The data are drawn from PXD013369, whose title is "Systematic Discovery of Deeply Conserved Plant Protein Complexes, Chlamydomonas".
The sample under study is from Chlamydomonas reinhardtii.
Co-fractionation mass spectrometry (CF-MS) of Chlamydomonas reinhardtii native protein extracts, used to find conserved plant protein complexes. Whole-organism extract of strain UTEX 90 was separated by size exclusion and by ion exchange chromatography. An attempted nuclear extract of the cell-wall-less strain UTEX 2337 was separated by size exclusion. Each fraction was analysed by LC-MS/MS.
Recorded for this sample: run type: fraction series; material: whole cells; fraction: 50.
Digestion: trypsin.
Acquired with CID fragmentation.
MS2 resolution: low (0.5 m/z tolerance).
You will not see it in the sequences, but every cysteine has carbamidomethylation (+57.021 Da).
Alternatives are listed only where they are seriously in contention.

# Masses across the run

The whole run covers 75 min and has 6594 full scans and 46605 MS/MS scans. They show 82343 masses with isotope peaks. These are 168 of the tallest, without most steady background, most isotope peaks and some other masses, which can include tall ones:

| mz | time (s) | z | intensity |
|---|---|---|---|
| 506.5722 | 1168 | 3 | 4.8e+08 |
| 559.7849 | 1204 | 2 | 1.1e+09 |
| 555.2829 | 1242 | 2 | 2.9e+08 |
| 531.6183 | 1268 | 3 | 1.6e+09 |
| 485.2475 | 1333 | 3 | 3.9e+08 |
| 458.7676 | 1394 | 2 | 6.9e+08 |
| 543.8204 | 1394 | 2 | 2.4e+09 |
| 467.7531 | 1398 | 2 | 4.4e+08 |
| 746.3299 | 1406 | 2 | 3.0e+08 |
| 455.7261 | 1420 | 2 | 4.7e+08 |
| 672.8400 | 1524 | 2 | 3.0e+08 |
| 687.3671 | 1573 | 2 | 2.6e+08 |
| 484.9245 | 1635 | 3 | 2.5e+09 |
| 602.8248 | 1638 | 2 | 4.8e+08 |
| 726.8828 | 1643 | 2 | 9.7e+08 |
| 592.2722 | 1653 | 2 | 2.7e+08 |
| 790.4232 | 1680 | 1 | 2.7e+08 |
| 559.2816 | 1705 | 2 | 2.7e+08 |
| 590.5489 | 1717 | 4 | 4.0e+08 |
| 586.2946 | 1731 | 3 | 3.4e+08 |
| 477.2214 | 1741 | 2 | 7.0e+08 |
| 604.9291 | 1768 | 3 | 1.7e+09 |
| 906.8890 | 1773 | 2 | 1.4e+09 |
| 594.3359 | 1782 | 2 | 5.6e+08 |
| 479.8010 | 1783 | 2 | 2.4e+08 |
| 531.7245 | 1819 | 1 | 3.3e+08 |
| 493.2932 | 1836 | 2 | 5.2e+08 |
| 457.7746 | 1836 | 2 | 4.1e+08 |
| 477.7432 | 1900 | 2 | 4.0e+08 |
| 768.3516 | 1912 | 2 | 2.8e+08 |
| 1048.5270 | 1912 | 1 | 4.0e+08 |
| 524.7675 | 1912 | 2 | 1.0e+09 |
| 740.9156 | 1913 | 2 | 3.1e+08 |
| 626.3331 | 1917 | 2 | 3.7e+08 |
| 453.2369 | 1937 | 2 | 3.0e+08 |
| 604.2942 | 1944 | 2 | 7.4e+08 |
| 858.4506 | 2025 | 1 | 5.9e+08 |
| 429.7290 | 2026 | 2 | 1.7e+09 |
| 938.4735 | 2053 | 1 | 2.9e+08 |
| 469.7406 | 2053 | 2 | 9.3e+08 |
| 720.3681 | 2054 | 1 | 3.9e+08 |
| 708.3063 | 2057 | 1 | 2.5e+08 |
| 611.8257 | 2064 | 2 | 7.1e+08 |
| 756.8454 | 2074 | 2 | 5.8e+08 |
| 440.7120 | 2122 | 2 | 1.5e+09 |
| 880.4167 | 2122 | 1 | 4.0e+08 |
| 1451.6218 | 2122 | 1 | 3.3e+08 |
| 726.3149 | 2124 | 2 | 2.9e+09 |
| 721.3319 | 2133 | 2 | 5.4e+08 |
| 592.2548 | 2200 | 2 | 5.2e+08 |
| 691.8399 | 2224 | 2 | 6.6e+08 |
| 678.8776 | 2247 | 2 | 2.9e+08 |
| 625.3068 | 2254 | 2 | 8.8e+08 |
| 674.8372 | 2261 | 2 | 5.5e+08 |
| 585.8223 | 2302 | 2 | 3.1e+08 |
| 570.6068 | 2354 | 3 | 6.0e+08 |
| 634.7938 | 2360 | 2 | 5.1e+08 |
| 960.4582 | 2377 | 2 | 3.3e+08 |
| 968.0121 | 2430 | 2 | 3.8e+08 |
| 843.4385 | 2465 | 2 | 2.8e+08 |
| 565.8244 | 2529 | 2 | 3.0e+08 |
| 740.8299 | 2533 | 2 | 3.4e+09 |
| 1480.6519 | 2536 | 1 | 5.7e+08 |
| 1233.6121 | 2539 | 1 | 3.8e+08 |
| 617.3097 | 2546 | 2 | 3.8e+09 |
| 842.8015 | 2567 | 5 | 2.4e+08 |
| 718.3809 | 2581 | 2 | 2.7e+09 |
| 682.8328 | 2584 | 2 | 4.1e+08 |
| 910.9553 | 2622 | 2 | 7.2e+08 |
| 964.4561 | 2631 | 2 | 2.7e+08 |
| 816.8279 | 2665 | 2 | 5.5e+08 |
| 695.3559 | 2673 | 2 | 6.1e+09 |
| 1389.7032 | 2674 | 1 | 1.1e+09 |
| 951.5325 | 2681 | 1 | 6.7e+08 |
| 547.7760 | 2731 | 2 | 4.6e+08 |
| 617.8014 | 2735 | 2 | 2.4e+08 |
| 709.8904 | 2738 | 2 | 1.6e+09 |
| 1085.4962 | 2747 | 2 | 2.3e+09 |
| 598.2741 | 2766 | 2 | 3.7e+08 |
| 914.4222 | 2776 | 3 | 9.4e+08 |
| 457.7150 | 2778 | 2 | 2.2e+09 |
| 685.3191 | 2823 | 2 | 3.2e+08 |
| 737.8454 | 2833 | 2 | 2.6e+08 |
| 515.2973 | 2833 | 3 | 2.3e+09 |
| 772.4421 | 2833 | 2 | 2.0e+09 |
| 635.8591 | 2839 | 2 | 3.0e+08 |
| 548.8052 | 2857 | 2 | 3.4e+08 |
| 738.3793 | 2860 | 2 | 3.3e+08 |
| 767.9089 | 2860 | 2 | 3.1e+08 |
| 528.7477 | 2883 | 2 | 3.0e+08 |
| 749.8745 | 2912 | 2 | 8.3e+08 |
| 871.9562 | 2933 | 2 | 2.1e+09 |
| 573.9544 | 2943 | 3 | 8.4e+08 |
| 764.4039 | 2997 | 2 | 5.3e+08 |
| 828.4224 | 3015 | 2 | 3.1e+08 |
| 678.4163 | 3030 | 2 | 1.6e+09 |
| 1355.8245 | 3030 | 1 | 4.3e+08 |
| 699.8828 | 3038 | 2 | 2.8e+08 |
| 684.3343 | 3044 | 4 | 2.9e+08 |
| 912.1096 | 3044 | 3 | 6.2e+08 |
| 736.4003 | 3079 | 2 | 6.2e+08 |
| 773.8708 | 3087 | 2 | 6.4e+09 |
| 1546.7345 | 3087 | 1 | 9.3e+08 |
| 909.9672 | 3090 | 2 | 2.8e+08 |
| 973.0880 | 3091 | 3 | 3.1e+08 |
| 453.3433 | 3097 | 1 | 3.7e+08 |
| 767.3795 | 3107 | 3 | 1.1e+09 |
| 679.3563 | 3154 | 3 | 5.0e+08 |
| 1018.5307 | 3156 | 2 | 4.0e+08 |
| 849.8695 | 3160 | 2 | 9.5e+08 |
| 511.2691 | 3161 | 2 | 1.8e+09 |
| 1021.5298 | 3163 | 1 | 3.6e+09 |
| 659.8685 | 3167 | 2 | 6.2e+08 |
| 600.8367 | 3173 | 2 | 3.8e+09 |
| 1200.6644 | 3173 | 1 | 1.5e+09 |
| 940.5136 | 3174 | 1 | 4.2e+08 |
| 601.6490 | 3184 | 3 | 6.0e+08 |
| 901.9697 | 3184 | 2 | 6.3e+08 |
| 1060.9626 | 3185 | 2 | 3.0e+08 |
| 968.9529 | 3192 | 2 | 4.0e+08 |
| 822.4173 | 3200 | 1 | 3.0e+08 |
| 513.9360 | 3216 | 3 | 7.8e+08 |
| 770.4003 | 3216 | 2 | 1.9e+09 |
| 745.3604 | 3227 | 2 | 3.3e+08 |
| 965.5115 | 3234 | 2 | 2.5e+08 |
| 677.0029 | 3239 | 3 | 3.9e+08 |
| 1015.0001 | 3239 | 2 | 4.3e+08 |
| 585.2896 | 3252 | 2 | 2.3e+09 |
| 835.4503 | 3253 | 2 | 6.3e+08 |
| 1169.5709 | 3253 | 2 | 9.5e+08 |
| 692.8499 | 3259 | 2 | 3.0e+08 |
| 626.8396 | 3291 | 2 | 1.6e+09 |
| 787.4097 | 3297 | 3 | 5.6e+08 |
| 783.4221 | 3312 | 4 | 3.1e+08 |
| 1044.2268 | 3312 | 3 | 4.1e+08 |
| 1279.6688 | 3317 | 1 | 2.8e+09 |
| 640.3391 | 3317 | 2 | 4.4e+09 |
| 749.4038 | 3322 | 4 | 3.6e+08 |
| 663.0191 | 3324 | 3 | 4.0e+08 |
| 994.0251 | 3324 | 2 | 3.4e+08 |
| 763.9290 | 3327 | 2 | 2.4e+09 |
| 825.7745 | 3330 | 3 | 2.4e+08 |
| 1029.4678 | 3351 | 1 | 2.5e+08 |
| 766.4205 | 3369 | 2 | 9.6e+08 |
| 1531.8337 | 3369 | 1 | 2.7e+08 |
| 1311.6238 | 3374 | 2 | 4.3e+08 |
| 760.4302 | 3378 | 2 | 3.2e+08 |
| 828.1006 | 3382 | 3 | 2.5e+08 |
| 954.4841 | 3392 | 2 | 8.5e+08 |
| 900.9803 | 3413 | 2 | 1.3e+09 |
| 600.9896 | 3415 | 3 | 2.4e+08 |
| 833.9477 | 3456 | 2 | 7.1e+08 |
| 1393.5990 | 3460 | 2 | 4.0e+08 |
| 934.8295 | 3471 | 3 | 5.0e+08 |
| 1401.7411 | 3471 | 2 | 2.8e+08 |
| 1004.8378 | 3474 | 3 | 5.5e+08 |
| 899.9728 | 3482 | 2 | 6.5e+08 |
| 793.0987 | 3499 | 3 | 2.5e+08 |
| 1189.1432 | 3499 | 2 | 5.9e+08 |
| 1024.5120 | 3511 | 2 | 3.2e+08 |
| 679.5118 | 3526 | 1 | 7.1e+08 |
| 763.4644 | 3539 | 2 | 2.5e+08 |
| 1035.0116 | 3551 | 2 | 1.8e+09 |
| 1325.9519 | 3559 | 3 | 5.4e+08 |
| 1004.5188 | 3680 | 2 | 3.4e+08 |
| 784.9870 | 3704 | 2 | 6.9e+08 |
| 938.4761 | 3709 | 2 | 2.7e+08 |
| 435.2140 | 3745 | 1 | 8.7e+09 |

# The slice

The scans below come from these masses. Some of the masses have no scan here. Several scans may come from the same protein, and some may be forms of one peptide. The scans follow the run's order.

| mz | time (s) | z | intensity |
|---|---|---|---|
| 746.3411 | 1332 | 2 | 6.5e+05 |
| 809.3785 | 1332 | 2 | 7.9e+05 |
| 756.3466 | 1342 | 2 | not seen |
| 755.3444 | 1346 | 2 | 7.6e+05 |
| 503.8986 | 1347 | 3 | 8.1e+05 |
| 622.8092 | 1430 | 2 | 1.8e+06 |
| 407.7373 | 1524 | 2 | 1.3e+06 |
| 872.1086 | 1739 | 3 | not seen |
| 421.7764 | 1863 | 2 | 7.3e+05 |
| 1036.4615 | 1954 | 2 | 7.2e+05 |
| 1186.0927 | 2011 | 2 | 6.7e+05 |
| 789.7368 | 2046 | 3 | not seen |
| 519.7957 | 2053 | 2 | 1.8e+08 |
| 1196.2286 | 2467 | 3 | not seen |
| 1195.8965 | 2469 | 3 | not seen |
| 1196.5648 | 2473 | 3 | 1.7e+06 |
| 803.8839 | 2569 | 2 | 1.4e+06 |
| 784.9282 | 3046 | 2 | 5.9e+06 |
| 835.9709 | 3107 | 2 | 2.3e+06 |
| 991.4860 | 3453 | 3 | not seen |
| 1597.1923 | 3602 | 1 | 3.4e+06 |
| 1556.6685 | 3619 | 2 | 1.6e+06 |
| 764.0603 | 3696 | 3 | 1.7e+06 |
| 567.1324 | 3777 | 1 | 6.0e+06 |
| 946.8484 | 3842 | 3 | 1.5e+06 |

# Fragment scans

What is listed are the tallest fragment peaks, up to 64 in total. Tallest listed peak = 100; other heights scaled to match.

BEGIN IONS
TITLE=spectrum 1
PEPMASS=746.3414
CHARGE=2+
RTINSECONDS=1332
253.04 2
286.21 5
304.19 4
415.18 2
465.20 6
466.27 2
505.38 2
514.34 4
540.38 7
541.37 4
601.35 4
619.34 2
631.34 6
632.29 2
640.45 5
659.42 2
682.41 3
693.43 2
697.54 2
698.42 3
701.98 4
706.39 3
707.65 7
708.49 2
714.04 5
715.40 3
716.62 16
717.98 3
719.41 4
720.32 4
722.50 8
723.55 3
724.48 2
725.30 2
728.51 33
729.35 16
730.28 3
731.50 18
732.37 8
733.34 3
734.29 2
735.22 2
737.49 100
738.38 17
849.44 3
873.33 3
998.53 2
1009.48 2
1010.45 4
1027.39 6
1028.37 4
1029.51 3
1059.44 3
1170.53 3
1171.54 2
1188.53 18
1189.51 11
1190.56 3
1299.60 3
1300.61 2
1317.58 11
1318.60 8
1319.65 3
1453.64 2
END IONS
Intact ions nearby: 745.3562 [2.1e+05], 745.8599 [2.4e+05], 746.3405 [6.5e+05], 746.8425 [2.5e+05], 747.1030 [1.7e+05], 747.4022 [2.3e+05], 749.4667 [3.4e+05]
Annotated peaks: none
ID: no reliable match

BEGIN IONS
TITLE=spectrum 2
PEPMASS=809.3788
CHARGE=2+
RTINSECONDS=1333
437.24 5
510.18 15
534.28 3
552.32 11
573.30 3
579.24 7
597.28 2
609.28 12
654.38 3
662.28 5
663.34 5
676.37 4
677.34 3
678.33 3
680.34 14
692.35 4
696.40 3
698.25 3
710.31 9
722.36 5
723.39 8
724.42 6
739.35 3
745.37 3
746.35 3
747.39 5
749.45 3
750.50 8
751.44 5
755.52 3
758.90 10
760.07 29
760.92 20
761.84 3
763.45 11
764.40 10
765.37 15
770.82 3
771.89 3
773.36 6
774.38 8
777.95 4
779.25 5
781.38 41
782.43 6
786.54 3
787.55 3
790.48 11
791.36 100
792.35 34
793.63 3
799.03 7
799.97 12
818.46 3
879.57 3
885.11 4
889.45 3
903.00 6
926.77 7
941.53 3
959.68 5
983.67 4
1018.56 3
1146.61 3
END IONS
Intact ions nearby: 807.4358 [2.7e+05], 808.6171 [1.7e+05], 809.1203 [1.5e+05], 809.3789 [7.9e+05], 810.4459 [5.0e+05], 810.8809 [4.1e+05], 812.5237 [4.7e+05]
Annotated peaks: 510.18 y10++; 609.28 y12++; 676.37 y6; 710.31 b7-H2O; 747.39 y7; 781.38 b8-H2O; 799.97 parent-H2O++; 818.46 y8; 889.45 y9; 941.53 b10; 1018.56 y10; 1146.61 y11
ID: AQAEAQEAAATEAEAR via the M+1 peak
Assignment confidence: 99%
From: Protein kinase domain-containing protein (CHLRE_03g164250v5, A0A2K3DWM0)

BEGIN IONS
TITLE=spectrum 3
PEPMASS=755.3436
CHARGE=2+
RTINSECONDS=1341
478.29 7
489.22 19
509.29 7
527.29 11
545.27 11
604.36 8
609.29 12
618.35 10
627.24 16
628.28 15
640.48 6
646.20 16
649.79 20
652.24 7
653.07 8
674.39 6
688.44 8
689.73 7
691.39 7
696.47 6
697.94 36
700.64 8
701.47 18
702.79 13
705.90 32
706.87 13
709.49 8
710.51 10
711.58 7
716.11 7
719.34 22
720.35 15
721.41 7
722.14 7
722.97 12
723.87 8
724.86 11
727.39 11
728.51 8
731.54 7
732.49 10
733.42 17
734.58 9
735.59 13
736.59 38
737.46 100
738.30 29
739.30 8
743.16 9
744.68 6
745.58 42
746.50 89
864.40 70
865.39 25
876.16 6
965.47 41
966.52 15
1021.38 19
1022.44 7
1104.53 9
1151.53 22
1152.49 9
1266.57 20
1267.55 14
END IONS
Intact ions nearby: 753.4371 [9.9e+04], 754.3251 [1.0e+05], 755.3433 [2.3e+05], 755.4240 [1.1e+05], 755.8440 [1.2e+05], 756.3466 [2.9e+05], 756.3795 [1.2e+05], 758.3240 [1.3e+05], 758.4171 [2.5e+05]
Annotated peaks: 489.22 y5; 545.27 b5; 604.36 y6; 618.35 a6; 646.20 b6; 697.94 y13++; 743.16 b7; 746.50 parent-H2O++; 864.40 y8; 865.39 y8 isotope; 965.47 y9; 966.52 y9 isotope; 1021.38 b9; 1022.44 b9 isotope; 1151.53 y11; 1152.49 y11 isotope; 1266.57 y12; 1267.55 y12 isotope
ID: DKDGETPYDVAGSR
Assignment confidence: 99%
From: Uncharacterized protein (CHLRE_02g099300v5, A0A2K3E268)

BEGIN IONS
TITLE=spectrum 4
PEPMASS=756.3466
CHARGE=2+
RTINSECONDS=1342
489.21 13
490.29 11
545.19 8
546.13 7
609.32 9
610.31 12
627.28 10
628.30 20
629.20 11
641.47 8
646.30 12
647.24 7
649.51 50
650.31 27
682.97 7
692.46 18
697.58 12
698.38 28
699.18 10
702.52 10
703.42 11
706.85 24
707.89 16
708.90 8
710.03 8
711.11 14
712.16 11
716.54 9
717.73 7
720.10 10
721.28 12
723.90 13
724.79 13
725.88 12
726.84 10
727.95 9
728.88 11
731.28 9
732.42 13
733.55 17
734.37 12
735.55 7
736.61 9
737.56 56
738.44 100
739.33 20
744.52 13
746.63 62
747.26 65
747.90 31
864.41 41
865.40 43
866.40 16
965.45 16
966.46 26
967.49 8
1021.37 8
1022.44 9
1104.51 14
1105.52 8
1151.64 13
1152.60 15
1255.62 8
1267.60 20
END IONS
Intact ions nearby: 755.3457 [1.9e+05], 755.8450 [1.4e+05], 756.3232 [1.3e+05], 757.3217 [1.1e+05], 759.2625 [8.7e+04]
Annotated peaks: 489.21 y5; 545.19 b5; 628.30 b6-H2O; 646.30 b6; 746.63 parent-H2O++; 747.26 parent-NH3++; 864.41 y8; 965.45 y9; 1021.37 b9; 1151.64 y11
ID: DKDGETPYDVAGSR via the M+2 peak
Assignment confidence: 80%
From: Uncharacterized protein (CHLRE_02g099300v5, A0A2K3E268), if the peptide is right

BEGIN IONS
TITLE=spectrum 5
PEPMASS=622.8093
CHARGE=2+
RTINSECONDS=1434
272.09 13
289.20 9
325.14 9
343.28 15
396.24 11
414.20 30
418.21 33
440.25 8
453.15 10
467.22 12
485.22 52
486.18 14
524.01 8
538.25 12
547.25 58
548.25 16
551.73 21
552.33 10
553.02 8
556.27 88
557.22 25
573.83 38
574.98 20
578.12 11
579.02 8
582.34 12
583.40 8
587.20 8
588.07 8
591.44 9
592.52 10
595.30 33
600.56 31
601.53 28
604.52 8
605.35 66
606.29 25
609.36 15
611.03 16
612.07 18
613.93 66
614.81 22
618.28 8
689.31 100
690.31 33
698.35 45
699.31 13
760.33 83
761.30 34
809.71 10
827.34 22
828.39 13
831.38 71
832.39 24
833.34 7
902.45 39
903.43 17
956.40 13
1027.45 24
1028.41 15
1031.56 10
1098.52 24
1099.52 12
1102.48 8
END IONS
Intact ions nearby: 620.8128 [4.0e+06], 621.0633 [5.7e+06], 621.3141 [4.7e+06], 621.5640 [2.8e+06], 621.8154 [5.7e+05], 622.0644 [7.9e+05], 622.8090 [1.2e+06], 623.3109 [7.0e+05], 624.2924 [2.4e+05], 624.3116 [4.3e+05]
Annotated peaks: 289.20 y3; 325.14 b4-H2O; 343.28 b4; 396.24 b5-H2O; 414.20 b5; 418.21 y4; 467.22 b6-H2O; 485.22 b6; 486.18 b6 isotope; 538.25 b7-H2O; 547.25 y5; 548.25 y5 isotope; 551.73 y12++; 556.27 b7; 557.22 b7 isotope; 609.36 b8-H2O; 613.93 parent-H2O++; 618.28 y6; 689.31 y7; 690.31 y7 isotope; 698.35 b9; 699.31 b9 isotope; 760.33 y8; 761.30 y8 isotope; 827.34 b10; 828.39 b10 isotope; 831.38 y9; 832.39 y9 isotope; 902.45 y10; 903.43 y10 isotope; 956.40 b11; 1027.45 b12; 1028.41 b12 isotope; 1031.56 y11; 1098.52 b13; 1099.52 b13 isotope; 1102.48 y12
ID: AAAEAAAAAEEAAK
Assignment confidence: 99%
From: Protein kinase domain-containing protein (CHLRE_03g164250v5, A0A2K3DWM0)

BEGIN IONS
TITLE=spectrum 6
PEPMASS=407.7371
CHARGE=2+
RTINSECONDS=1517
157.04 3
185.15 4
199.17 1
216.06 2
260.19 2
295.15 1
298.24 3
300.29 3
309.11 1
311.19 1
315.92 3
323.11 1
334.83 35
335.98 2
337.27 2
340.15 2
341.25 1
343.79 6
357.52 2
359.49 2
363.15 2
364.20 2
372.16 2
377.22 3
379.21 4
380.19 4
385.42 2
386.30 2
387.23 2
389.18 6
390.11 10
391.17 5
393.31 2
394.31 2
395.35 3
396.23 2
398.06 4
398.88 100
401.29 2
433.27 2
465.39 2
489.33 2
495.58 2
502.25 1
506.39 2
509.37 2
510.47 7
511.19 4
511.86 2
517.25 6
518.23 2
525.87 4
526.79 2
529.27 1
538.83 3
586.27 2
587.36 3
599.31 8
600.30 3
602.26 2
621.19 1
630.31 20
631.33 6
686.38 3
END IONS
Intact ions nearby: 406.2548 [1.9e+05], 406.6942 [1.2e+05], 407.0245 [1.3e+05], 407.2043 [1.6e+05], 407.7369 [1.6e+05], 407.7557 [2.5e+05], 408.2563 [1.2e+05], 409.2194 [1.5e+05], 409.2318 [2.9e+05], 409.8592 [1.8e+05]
Annotated peaks: 334.83 y6-H2O++; 389.18 y3; 398.88 parent-H2O++; 599.31 y5; 600.30 y5 isotope; 686.38 y6
ID: AGSPLELK
Assignment confidence: 85%
From: Uncharacterized protein (CHLRE_02g099300v5, A0A2K3E268)

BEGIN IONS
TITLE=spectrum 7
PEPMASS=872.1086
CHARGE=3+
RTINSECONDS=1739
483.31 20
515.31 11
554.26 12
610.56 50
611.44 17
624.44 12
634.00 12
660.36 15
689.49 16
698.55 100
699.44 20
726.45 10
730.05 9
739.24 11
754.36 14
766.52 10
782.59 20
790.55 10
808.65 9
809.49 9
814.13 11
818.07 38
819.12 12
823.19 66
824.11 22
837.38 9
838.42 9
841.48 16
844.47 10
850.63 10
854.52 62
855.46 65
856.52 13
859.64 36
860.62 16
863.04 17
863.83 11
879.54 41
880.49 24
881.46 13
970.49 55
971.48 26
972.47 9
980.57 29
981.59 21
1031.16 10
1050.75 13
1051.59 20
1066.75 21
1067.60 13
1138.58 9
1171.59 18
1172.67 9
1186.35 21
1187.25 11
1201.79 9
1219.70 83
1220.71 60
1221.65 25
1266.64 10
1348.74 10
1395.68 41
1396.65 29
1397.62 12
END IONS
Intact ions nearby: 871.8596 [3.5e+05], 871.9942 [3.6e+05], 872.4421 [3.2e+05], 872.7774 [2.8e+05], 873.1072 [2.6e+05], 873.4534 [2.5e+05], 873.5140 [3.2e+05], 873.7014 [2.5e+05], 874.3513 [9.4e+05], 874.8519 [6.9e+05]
Annotated peaks: 483.31 y5; 515.31 b5; 554.26 y6; 610.56 y13++; 634.00 b13++; 689.49 b14-H2O++; 698.55 b14++; 726.45 a8; 739.24 y15++; 754.36 b8; 782.59 b16++ or y8; 818.07 b17++; 823.19 y17++; 841.48 b9; 859.64 b18-H2O++; 879.54 y9; 880.49 y9 isotope; 970.49 b10; 971.48 b10 isotope; 980.57 y10; 1031.16 b21++; 1050.75 y22++; 1051.59 y11; 1066.75 b22++; 1138.58 b12; 1186.35 y25++ or b25++; 1219.70 y13; 1220.71 y13 isotope; 1266.64 b13; 1348.74 y14; 1395.68 b14; 1396.65 b14 isotope
ID: SRAEAPAASEPAQEPAATPEVAPAAPK
Assignment confidence: 99%
From: Protein kinase domain-containing protein (CHLRE_03g164250v5, A0A2K3DWM0)

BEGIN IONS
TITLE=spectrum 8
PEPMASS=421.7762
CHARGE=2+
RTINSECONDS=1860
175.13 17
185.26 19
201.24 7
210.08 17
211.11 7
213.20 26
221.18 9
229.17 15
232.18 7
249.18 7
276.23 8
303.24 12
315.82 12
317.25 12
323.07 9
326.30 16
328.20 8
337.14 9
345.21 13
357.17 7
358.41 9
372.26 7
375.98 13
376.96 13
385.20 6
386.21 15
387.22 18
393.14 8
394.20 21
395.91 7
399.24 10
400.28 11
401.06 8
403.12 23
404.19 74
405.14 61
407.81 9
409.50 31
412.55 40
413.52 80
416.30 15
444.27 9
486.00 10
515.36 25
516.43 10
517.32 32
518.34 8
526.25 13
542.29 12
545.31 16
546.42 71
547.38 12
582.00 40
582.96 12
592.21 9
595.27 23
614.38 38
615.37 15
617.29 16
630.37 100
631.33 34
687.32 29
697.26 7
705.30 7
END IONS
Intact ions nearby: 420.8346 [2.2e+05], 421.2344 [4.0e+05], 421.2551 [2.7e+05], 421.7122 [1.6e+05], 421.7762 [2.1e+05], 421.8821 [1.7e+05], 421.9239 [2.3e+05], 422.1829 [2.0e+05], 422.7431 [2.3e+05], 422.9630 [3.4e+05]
Annotated peaks: 175.13 y1; 185.26 a2; 213.20 b2; 276.23 y2; 315.82 y5++; 326.30 b3; 372.26 y6++; 386.21 y3-H2O; 387.22 y3-NH3; 404.19 y3; 412.55 parent-H2O++; 517.32 y4; 518.34 y4 isotope; 630.37 y5; 631.33 y5 isotope
ID: VLLIQTR
Assignment confidence: 95%
From: Protein kinase domain-containing protein (CHLRE_03g164250v5, A0A2K3DWM0)

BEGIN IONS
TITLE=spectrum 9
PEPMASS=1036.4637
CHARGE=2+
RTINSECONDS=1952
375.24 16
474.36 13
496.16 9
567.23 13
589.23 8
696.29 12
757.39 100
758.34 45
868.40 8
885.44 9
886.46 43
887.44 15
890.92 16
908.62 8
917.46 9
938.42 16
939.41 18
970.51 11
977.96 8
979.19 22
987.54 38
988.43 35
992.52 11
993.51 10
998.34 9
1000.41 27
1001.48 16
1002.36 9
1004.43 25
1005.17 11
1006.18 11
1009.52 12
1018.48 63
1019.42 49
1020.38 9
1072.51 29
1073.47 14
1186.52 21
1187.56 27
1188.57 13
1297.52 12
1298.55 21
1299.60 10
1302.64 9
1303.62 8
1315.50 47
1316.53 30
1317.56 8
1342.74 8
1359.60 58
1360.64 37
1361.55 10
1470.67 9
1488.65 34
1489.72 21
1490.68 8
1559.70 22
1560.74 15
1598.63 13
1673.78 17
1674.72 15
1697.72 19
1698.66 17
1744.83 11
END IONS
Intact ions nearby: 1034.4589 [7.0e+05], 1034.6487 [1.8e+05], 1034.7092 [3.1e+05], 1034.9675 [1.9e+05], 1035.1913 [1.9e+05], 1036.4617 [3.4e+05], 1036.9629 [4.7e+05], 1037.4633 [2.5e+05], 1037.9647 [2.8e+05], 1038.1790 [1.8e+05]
Annotated peaks: 375.24 y3; 474.36 y4; 496.16 b7-NH3; 567.23 b8-NH3; 589.23 y5; 696.29 b9-NH3; 757.39 y7; 758.34 y7 isotope; 868.40 b11-NH3 or y8-H2O; 885.44 b11; 886.46 y8; 887.44 y8 isotope; 908.62 y18++; 1000.41 b12; 1001.48 b12 isotope; 1072.51 y10; 1073.47 y10 isotope; 1186.52 b14; 1187.56 y11; 1188.57 y11 isotope; 1297.52 b15-H2O; 1298.55 b15-NH3; 1299.60 b15-NH3 isotope; 1302.64 y12; 1303.62 y12 isotope; 1315.50 b15; 1316.53 b15 isotope; 1359.60 y13; 1360.64 y13 isotope; 1470.67 y14-H2O; 1488.65 y14; 1489.72 y14 isotope; 1559.70 y15; 1560.74 y15 isotope; 1598.63 b18; 1673.78 y16; 1674.72 y16 isotope; 1697.72 b19; 1698.66 b19 isotope; 1744.83 y17
ID: GGAAAANAEGDDGEEPADVSLR
Assignment confidence: 99%
From: Protein kinase domain-containing protein (CHLRE_03g164250v5, A0A2K3DWM0)

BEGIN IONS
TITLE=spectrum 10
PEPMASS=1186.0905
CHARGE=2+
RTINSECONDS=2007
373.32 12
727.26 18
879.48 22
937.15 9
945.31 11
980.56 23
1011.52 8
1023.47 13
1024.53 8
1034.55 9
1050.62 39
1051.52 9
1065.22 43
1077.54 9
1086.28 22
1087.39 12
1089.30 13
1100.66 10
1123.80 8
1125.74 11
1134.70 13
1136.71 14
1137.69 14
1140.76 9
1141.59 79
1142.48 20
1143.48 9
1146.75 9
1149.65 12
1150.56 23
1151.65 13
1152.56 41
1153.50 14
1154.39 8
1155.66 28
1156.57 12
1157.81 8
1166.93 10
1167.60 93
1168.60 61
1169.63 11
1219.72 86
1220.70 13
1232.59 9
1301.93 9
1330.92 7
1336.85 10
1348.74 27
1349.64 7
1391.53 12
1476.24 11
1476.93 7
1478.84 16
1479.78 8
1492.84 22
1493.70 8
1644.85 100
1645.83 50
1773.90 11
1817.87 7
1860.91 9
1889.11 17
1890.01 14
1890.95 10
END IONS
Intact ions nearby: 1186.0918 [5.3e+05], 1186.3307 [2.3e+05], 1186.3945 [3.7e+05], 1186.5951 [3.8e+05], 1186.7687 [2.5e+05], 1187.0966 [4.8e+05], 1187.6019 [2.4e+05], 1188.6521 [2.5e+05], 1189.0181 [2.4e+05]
Compared with scan 7, this peptide measures about 243.14 Da lighter. Shared peaks include that scan's y9, y10, y13, y14 and y22++. Moved by the same mass: scan 7's b10 to 727.26 (b8 here), b13 to 1023.47 (b11 here), b14 to 1152.56 (b12 here).
Annotated peaks: 727.26 b8; 879.48 y9; 980.56 y10; 1023.47 b11; 1024.53 b11 isotope; 1034.55 y11-NH3; 1050.62 y22++; 1086.28 y23++; 1141.59 y24-H2O++; 1150.56 y24++; 1152.56 b12; 1153.50 b12 isotope; 1219.72 y13; 1220.70 y13 isotope; 1232.59 b13-NH3; 1330.92 y14-H2O; 1348.74 y14; 1349.64 y14 isotope; 1391.53 b15; 1476.93 y15; 1492.84 b16; 1493.70 b16 isotope; 1644.85 y17; 1645.83 y17 isotope; 1773.90 y18; 1817.87 b19; 1860.91 y19
ID: AEAPAASEPAQEPAATPEVAPAAPK
Assignment confidence: 99%
From: Protein kinase domain-containing protein (CHLRE_03g164250v5, A0A2K3DWM0)

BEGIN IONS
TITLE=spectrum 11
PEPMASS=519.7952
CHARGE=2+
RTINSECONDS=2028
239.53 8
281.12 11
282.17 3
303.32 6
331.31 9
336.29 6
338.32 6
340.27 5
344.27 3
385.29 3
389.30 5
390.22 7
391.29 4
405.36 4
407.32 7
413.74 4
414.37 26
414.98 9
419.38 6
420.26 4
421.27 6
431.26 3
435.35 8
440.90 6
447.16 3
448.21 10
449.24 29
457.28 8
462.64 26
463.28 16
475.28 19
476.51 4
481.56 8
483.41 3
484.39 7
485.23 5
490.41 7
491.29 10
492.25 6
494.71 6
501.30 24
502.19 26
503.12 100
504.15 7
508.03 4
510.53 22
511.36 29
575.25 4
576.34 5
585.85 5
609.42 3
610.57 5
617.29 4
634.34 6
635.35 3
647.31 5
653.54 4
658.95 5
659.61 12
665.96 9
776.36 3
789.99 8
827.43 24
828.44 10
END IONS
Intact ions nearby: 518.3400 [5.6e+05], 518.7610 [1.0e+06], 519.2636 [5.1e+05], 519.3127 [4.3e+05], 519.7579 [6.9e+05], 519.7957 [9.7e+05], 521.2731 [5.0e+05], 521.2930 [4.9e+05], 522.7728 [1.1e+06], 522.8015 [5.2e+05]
Annotated peaks: 390.22 y3; 435.35 b4; 503.12 y4; 504.15 y4 isotope
ID: TVSFTLKDK
Assignment confidence: 45%
From: C-type lectin domain-containing protein (CHLRE_10g451600v5, A0A2K3DB77), if the peptide is right

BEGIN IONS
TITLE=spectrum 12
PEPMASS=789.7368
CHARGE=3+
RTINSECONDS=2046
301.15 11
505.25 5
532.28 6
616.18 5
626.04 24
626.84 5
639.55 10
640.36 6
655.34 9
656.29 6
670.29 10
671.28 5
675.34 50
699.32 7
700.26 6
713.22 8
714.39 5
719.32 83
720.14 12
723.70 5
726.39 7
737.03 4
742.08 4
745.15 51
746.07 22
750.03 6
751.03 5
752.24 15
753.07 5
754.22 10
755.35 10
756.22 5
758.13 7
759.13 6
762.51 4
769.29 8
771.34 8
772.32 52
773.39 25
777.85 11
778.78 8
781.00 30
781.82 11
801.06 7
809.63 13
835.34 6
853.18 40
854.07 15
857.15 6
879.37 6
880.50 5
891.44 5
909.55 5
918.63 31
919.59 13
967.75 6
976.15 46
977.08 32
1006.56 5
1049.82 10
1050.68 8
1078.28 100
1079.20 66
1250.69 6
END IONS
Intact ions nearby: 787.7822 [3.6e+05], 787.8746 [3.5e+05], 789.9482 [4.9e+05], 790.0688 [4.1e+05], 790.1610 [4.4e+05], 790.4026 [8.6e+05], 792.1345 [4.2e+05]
Annotated peaks: 532.28 b5; 655.34 y6; 670.29 b19+++; 719.32 y20+++; 745.15 y14++; 752.24 y21+++; 809.63 y15++; 853.18 y16++; 857.15 b16++; 879.37 b8; 918.63 y17++; 976.15 y18++; 1049.82 y19++; 1078.28 y20++
ID: LVGFDMSEPTAHNQGKPQAIAR
Assignment confidence: 90%
From: Glycerol-3-phosphate dehydrogenase [NAD(+)] (CHLRE_10g421700v5, A0A2K3D977)

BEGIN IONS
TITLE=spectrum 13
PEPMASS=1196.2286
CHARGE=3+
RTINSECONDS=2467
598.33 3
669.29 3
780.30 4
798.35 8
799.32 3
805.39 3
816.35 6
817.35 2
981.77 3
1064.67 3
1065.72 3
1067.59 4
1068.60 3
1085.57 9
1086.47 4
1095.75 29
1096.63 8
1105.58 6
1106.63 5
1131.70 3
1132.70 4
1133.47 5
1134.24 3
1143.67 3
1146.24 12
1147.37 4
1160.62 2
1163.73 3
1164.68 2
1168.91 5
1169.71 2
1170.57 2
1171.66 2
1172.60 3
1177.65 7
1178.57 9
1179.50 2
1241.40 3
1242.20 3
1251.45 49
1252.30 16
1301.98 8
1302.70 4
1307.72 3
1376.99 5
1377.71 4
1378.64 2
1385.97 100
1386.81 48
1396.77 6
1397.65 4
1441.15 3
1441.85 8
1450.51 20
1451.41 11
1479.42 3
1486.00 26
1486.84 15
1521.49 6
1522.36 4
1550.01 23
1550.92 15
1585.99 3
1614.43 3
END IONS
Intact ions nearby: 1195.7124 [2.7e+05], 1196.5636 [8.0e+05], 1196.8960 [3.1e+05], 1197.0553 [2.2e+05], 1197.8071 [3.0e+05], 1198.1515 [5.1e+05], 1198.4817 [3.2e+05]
Annotated peaks: 598.33 b9-H2O; 798.35 b11-H2O; 799.32 b11-H2O isotope; 805.39 y7; 816.35 b11; 817.35 b11 isotope; 981.77 y20++; 1067.59 b14-H2O; 1068.60 b14-H2O isotope; 1085.57 b14; 1086.47 b14 isotope; 1095.75 y22++; 1105.58 y11; 1106.63 y11 isotope; 1146.24 y23++; 1241.40 b28++; 1251.45 y25++; 1301.98 y26++; 1307.72 y13; 1385.97 y28++; 1396.77 b17; 1397.65 b17 isotope; 1450.51 y29++; 1486.00 y30++; 1521.49 y31++; 1550.01 y32++
ID: ASGSGGAGAAEPATPLTPMRPSGTGVSDAGGDEDVVTSR via the M+1 peak
Assignment confidence: 35%
From: Protein kinase domain-containing protein (CHLRE_03g164250v5, A0A2K3DWM0), if the peptide is right

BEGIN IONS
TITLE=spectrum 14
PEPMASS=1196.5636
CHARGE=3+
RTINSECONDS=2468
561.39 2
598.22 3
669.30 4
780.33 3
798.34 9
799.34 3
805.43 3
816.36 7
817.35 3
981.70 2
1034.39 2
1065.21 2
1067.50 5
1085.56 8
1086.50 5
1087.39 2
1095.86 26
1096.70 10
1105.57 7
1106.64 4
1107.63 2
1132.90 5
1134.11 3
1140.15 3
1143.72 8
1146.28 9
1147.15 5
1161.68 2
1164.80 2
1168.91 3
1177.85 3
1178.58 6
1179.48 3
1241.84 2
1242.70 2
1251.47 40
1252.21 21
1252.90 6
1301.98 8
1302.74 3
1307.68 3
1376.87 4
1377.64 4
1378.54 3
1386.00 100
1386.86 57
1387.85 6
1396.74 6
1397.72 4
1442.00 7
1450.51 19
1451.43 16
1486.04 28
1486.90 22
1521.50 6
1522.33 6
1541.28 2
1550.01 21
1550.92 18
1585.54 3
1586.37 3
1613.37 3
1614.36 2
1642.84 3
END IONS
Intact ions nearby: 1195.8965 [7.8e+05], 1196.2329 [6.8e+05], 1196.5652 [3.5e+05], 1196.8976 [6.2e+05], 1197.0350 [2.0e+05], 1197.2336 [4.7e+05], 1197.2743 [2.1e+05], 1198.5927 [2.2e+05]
Annotated peaks: 561.39 y5; 598.22 b9-H2O; 669.30 b10-H2O; 798.34 b11-H2O; 799.34 b11-H2O isotope; 805.43 y7; 816.36 b11; 817.35 b11 isotope; 981.70 y20++; 1034.39 y10; 1067.50 b14-H2O; 1085.56 b14; 1086.50 b14 isotope; 1095.86 y22++; 1105.57 y11; 1106.64 y11 isotope; 1140.15 b26++; 1146.28 y23++; 1251.47 y25++; 1307.68 y13; 1386.00 y28++; 1396.74 b17; 1397.72 b17 isotope; 1450.51 y29++; 1486.04 y30++; 1521.50 y31++; 1550.01 y32++; 1585.54 y33++
ID: ASGSGGAGAAEPATPLTPMRPSGTGVSDAGGDEDVVTSR via the M+2 peak
Assignment confidence: 90%
From: Protein kinase domain-containing protein (CHLRE_03g164250v5, A0A2K3DWM0)

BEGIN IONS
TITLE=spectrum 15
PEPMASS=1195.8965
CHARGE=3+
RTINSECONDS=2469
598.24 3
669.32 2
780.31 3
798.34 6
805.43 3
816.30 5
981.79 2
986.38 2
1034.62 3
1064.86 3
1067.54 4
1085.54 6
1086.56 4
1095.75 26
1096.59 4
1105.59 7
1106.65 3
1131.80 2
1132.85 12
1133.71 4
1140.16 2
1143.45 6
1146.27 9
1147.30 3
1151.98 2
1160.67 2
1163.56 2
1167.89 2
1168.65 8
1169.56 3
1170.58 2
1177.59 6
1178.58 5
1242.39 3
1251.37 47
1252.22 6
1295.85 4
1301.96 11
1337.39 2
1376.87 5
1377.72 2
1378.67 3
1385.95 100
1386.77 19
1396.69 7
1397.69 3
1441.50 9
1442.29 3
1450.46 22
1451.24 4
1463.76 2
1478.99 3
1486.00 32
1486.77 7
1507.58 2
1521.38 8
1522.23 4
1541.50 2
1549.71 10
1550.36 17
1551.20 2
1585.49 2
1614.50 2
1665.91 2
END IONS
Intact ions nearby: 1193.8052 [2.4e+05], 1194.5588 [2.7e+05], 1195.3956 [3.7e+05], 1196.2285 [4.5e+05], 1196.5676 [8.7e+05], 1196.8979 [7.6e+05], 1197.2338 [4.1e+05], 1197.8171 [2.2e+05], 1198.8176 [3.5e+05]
Annotated peaks: 598.24 b9-H2O; 669.32 b10-H2O; 798.34 b11-H2O; 805.43 y7; 816.30 b11; 981.79 y20++; 1034.62 y10; 1067.54 b14-H2O; 1085.54 b14; 1086.56 b14 isotope; 1095.75 y22++; 1105.59 y11; 1106.65 y11 isotope; 1140.16 b26++; 1146.27 y23++; 1251.37 y25++; 1301.96 y26++; 1337.39 y27++; 1378.67 b17-H2O; 1385.95 y28++; 1396.69 b17; 1397.69 b17 isotope; 1441.50 y29-H2O++; 1450.46 y29++; 1463.76 y15; 1486.00 y30++; 1521.38 y31++; 1549.71 y32++; 1585.49 y33++
ID: ASGSGGAGAAEPATPLTPMRPSGTGVSDAGGDEDVVTSR
Assignment confidence: 90%
From: Protein kinase domain-containing protein (CHLRE_03g164250v5, A0A2K3DWM0)

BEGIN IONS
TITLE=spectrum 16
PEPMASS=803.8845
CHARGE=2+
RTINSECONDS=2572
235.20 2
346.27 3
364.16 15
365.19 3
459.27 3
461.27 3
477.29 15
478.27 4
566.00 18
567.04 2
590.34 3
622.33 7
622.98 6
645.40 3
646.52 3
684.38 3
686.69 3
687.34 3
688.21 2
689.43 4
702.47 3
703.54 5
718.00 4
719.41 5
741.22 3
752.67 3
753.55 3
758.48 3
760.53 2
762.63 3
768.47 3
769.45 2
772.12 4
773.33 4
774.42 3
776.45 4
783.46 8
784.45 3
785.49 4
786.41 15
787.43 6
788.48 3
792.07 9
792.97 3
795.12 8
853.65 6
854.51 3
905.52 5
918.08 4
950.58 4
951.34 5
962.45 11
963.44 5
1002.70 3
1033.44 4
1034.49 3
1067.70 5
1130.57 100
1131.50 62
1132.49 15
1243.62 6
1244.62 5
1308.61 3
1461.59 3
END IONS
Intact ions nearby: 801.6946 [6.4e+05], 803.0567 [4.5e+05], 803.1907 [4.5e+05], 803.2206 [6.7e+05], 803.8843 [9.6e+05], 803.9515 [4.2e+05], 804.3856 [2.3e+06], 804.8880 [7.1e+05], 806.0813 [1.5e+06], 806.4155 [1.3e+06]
Annotated peaks: 235.20 b2; 346.27 y3; 364.16 b3; 365.19 b3 isotope; 459.27 b4-H2O; 461.27 y4; 477.29 b4; 478.27 b4 isotope; 566.00 y11++; 590.34 y5; 622.33 y12++; 645.40 b6; 684.38 b7-H2O; 702.47 b7; 719.41 y6; 760.53 y14++; 783.46 b8-H2O; 784.45 b8-H2O isotope; 905.52 y8; 962.45 y9; 963.44 y9 isotope; 1033.44 y10; 1034.49 y10 isotope; 1130.57 y11; 1131.50 y11 isotope
ID: SFELPAGVSEEDAQK
Assignment confidence: 99%
From: Protein kinase domain-containing protein (CHLRE_03g164250v5, A0A2K3DWM0)

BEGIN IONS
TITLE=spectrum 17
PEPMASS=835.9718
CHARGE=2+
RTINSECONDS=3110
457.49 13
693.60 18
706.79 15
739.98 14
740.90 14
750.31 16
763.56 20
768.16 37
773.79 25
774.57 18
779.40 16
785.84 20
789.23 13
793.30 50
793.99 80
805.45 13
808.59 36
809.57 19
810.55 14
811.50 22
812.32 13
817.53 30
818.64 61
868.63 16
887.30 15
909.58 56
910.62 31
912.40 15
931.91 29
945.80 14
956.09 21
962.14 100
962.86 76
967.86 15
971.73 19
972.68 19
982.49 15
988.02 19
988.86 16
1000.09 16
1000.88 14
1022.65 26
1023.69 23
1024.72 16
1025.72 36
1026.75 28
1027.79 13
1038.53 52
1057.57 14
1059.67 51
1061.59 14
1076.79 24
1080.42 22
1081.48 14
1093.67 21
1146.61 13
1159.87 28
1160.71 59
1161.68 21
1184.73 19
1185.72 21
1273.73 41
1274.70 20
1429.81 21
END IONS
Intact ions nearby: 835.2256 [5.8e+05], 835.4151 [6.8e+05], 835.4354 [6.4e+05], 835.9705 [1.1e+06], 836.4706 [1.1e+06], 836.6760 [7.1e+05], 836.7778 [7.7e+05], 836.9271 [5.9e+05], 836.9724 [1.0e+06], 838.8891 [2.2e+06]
Annotated peaks: 972.68 y8; 1059.67 y9; 1160.71 y10; 1161.68 y10 isotope; 1273.73 y11; 1274.70 y11 isotope; 1429.81 y13
ID: LQGVLTSNEVQEILK
Assignment confidence: 90%
From: Glycerol-3-phosphate dehydrogenase [NAD(+)] (CHLRE_10g421700v5, A0A2K3D977)

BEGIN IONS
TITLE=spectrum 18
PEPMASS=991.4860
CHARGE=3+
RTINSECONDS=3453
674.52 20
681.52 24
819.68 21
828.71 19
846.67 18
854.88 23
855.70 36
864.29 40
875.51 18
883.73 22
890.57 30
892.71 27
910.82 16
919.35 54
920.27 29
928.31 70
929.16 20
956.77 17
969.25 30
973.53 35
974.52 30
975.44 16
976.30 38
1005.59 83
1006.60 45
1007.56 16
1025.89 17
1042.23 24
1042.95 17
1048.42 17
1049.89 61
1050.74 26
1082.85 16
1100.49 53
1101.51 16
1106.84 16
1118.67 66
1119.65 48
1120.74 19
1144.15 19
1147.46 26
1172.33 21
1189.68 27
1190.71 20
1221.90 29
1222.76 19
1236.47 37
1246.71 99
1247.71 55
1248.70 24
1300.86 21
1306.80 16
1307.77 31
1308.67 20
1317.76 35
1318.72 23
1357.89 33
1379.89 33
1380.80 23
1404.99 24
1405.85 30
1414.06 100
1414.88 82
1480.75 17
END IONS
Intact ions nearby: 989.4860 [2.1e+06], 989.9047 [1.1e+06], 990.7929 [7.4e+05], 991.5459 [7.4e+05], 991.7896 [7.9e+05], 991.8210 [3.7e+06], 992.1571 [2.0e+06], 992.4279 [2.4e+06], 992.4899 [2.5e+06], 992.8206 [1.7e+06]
Annotated peaks: 819.68 b15-H2O++; 828.71 b15++; 864.29 b16++; 875.51 b8; 883.73 b17-H2O++; 890.57 y7; 892.71 b17++; 928.31 b18++; 1005.59 y8; 1006.60 y8 isotope; 1042.23 b20++; 1049.89 y19++; 1100.49 y20++; 1118.67 y9; 1119.65 y9 isotope; 1189.68 y10; 1190.71 y10 isotope; 1221.90 y22++; 1236.47 b23++; 1246.71 y11; 1247.71 y11 isotope; 1300.86 b24++; 1317.76 y12; 1318.72 y12 isotope; 1379.89 y25++; 1414.06 b26++; 1480.75 y13
ID: TLNSDGWTPLHQAAYAGAIDCVEELIK
Assignment confidence: 99%
From: Uncharacterized protein (CHLRE_02g099300v5, A0A2K3E268)

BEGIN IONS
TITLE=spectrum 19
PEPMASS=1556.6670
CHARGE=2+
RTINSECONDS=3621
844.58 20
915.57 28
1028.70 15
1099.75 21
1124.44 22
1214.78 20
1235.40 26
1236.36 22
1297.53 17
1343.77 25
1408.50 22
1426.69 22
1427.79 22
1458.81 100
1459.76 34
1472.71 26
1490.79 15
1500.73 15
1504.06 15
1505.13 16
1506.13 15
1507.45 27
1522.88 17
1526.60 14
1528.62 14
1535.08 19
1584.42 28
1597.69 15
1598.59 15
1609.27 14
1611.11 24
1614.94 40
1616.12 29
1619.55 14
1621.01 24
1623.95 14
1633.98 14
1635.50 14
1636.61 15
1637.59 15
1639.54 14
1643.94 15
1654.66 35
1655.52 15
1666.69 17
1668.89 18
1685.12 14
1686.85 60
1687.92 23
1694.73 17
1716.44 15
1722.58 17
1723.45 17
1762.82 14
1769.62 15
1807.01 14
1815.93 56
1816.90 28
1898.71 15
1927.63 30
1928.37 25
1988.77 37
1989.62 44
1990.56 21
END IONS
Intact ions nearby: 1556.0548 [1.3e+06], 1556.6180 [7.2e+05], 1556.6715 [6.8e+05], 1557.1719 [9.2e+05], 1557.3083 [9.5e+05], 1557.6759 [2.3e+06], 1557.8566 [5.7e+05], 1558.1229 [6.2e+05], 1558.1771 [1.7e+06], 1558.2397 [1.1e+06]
Annotated peaks: 844.58 y8; 915.57 y9; 1028.70 y10; 1099.75 y11; 1214.78 y12; 1297.53 b11; 1343.77 y13; 1408.50 b12-H2O; 1458.81 y14; 1459.76 y14 isotope; 1636.61 b14-H2O; 1637.59 b14-H2O isotope; 1654.66 b14; 1655.52 b14 isotope; 1668.89 y16-H2O; 1686.85 y16; 1687.92 y16 isotope; 1769.62 b15; 1815.93 y17; 1816.90 y17 isotope; 1898.71 b16
ID: ADGEYDSEEDWEEVDEDALAAEELAALK
Assignment confidence: 90%
From: Uncharacterized protein (CHLRE_02g099300v5, A0A2K3E268)

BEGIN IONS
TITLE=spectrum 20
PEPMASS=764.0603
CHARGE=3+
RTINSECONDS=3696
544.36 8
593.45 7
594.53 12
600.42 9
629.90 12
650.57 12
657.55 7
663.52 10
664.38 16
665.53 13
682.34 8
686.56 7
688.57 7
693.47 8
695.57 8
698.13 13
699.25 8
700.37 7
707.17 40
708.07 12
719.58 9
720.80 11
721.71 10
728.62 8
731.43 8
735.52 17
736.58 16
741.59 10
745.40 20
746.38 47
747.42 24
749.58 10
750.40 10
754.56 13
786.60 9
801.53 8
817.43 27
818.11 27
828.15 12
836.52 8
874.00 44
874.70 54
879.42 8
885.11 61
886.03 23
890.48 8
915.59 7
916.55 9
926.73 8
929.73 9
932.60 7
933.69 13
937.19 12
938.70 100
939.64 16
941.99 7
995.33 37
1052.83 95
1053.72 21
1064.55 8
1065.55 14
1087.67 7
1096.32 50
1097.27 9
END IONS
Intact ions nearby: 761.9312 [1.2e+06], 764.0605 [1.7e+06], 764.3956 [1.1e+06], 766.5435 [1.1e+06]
Annotated peaks: 544.36 b5; 594.53 y10++; 629.90 y11++; 686.56 y12++; 817.43 y14++; 874.00 y15++; 938.70 y16++; 995.33 y17++; 1052.83 y18++; 1096.32 y19++
ID: VSDLELDFLAGLLEMDPEKR
Assignment confidence: 80%
From: Protein kinase domain-containing protein (CHLRE_03g164250v5, A0A2K3DWM0), if the peptide is right

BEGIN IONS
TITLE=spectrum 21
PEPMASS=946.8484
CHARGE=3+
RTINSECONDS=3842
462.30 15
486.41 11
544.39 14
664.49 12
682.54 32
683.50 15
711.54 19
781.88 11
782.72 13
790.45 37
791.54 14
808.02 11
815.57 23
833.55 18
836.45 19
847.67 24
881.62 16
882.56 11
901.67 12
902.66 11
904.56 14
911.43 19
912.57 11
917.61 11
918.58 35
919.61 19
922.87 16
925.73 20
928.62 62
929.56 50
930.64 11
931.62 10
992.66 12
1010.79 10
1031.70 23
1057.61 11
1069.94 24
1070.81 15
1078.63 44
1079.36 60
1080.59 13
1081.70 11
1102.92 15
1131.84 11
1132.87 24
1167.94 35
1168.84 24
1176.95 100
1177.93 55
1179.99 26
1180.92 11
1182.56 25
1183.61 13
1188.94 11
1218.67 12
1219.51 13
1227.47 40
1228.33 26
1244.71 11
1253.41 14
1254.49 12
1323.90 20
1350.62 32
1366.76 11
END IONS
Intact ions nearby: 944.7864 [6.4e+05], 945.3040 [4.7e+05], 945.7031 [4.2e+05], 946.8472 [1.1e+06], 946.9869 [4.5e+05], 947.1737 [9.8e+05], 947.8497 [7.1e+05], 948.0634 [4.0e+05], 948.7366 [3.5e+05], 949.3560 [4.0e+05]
Annotated peaks: 462.30 y4; 486.41 b5; 664.49 b7-H2O; 682.54 b7; 683.50 b7 isotope; 790.45 y7; 791.54 y7 isotope; 836.45 b9; 847.67 b18++; 918.58 y8; 919.61 y8 isotope; 992.66 b11; 1031.70 y9 or b12-H2O; 1078.63 y21++; 1176.95 y23++; 1179.99 b24-H2O++; 1188.94 b24++; 1227.47 y24++; 1253.41 b25++
ID: ASLITPVPGGVGPMTIAMLLQNTLESAR via the M+1 peak
Assignment confidence: 90%
From: Uncharacterized protein (CHLRE_03g182450v5, A8JH65)

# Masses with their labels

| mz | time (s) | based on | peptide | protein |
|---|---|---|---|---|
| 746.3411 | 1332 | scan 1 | not assigned | - |
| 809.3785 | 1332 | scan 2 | AQAEAQEAAATEAEAR via the M+1 peak | Protein kinase domain-containing protein (A0A2K3DWM0) |
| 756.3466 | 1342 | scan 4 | DKDGETPYDVAGSR via the M+2 peak (uncertain) | Uncharacterized protein (A0A2K3E268), if the peptide is right |
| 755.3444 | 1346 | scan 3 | DKDGETPYDVAGSR | Uncharacterized protein (A0A2K3E268) |
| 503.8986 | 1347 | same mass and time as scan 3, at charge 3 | DKDGETPYDVAGSR | Uncharacterized protein (A0A2K3E268) |
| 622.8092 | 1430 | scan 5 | AAAEAAAAAEEAAK | Protein kinase domain-containing protein (A0A2K3DWM0) |
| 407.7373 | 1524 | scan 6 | AGSPLELK | Uncharacterized protein (A0A2K3E268) |
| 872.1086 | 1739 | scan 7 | SRAEAPAASEPAQEPAATPEVAPAAPK | Protein kinase domain-containing protein (A0A2K3DWM0) |
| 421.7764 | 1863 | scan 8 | VLLIQTR | Protein kinase domain-containing protein (A0A2K3DWM0) |
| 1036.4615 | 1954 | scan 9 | GGAAAANAEGDDGEEPADVSLR | Protein kinase domain-containing protein (A0A2K3DWM0) |
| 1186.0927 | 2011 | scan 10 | AEAPAASEPAQEPAATPEVAPAAPK | Protein kinase domain-containing protein (A0A2K3DWM0) |
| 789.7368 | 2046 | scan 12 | LVGFDMSEPTAHNQGKPQAIAR | Glycerol-3-phosphate dehydrogenase [NAD(+)] (A0A2K3D977) |
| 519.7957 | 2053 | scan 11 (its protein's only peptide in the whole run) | TVSFTLKDK (only a guess) | C-type lectin domain-containing protein (A0A2K3DB77), if the peptide is right (rests on one peptide) |
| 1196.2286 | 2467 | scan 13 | ASGSGGAGAAEPATPLTPMRPSGTGVSDAGGDEDVVTSR via the M+1 peak (only a guess) | Protein kinase domain-containing protein (A0A2K3DWM0), if the peptide is right |
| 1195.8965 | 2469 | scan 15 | ASGSGGAGAAEPATPLTPMRPSGTGVSDAGGDEDVVTSR | Protein kinase domain-containing protein (A0A2K3DWM0) |
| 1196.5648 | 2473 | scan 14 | ASGSGGAGAAEPATPLTPMRPSGTGVSDAGGDEDVVTSR via the M+2 peak | Protein kinase domain-containing protein (A0A2K3DWM0) |
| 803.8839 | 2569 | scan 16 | SFELPAGVSEEDAQK | Protein kinase domain-containing protein (A0A2K3DWM0) |
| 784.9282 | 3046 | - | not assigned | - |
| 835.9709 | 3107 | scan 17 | LQGVLTSNEVQEILK | Glycerol-3-phosphate dehydrogenase [NAD(+)] (A0A2K3D977) |
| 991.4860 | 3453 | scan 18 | TLNSDGWTPLHQAAYAGAIDCVEELIK | Uncharacterized protein (A0A2K3E268) |
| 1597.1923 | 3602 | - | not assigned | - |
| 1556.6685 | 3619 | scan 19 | ADGEYDSEEDWEEVDEDALAAEELAALK | Uncharacterized protein (A0A2K3E268) |
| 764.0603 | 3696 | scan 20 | VSDLELDFLAGLLEMDPEKR (uncertain) | Protein kinase domain-containing protein (A0A2K3DWM0), if the peptide is right |
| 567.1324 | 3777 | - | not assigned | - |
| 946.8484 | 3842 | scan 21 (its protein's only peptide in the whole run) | ASLITPVPGGVGPMTIAMLLQNTLESAR via the M+1 peak | Uncharacterized protein (A8JH65) (rests on one peptide) |

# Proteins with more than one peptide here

- Scans 2, 5, 7, 8, 9, 10, 14, 15 and 16: 8 peptides of Protein kinase domain-containing protein (CHLRE_03g164250v5, A0A2K3DWM0). These scans cover residues 744-750, 766-781, 942-955, 1114-1155, 1244-1265 and 1864-1902 of its 2094 residues. Scans 13 and 20 may belong here too.
- Scans 3, 6, 18 and 19: 4 peptides of Uncharacterized protein (CHLRE_02g099300v5, A0A2K3E268). These scans cover residues 39-65, 99-120 and 145-172 of its 199 residues. Scan 4 may belong here too.
- Scans 12 and 17: 2 peptides of Glycerol-3-phosphate dehydrogenase [NAD(+)] (CHLRE_10g421700v5, A0A2K3D977). These scans cover residues 235-256 and 621-635 of its 705 residues.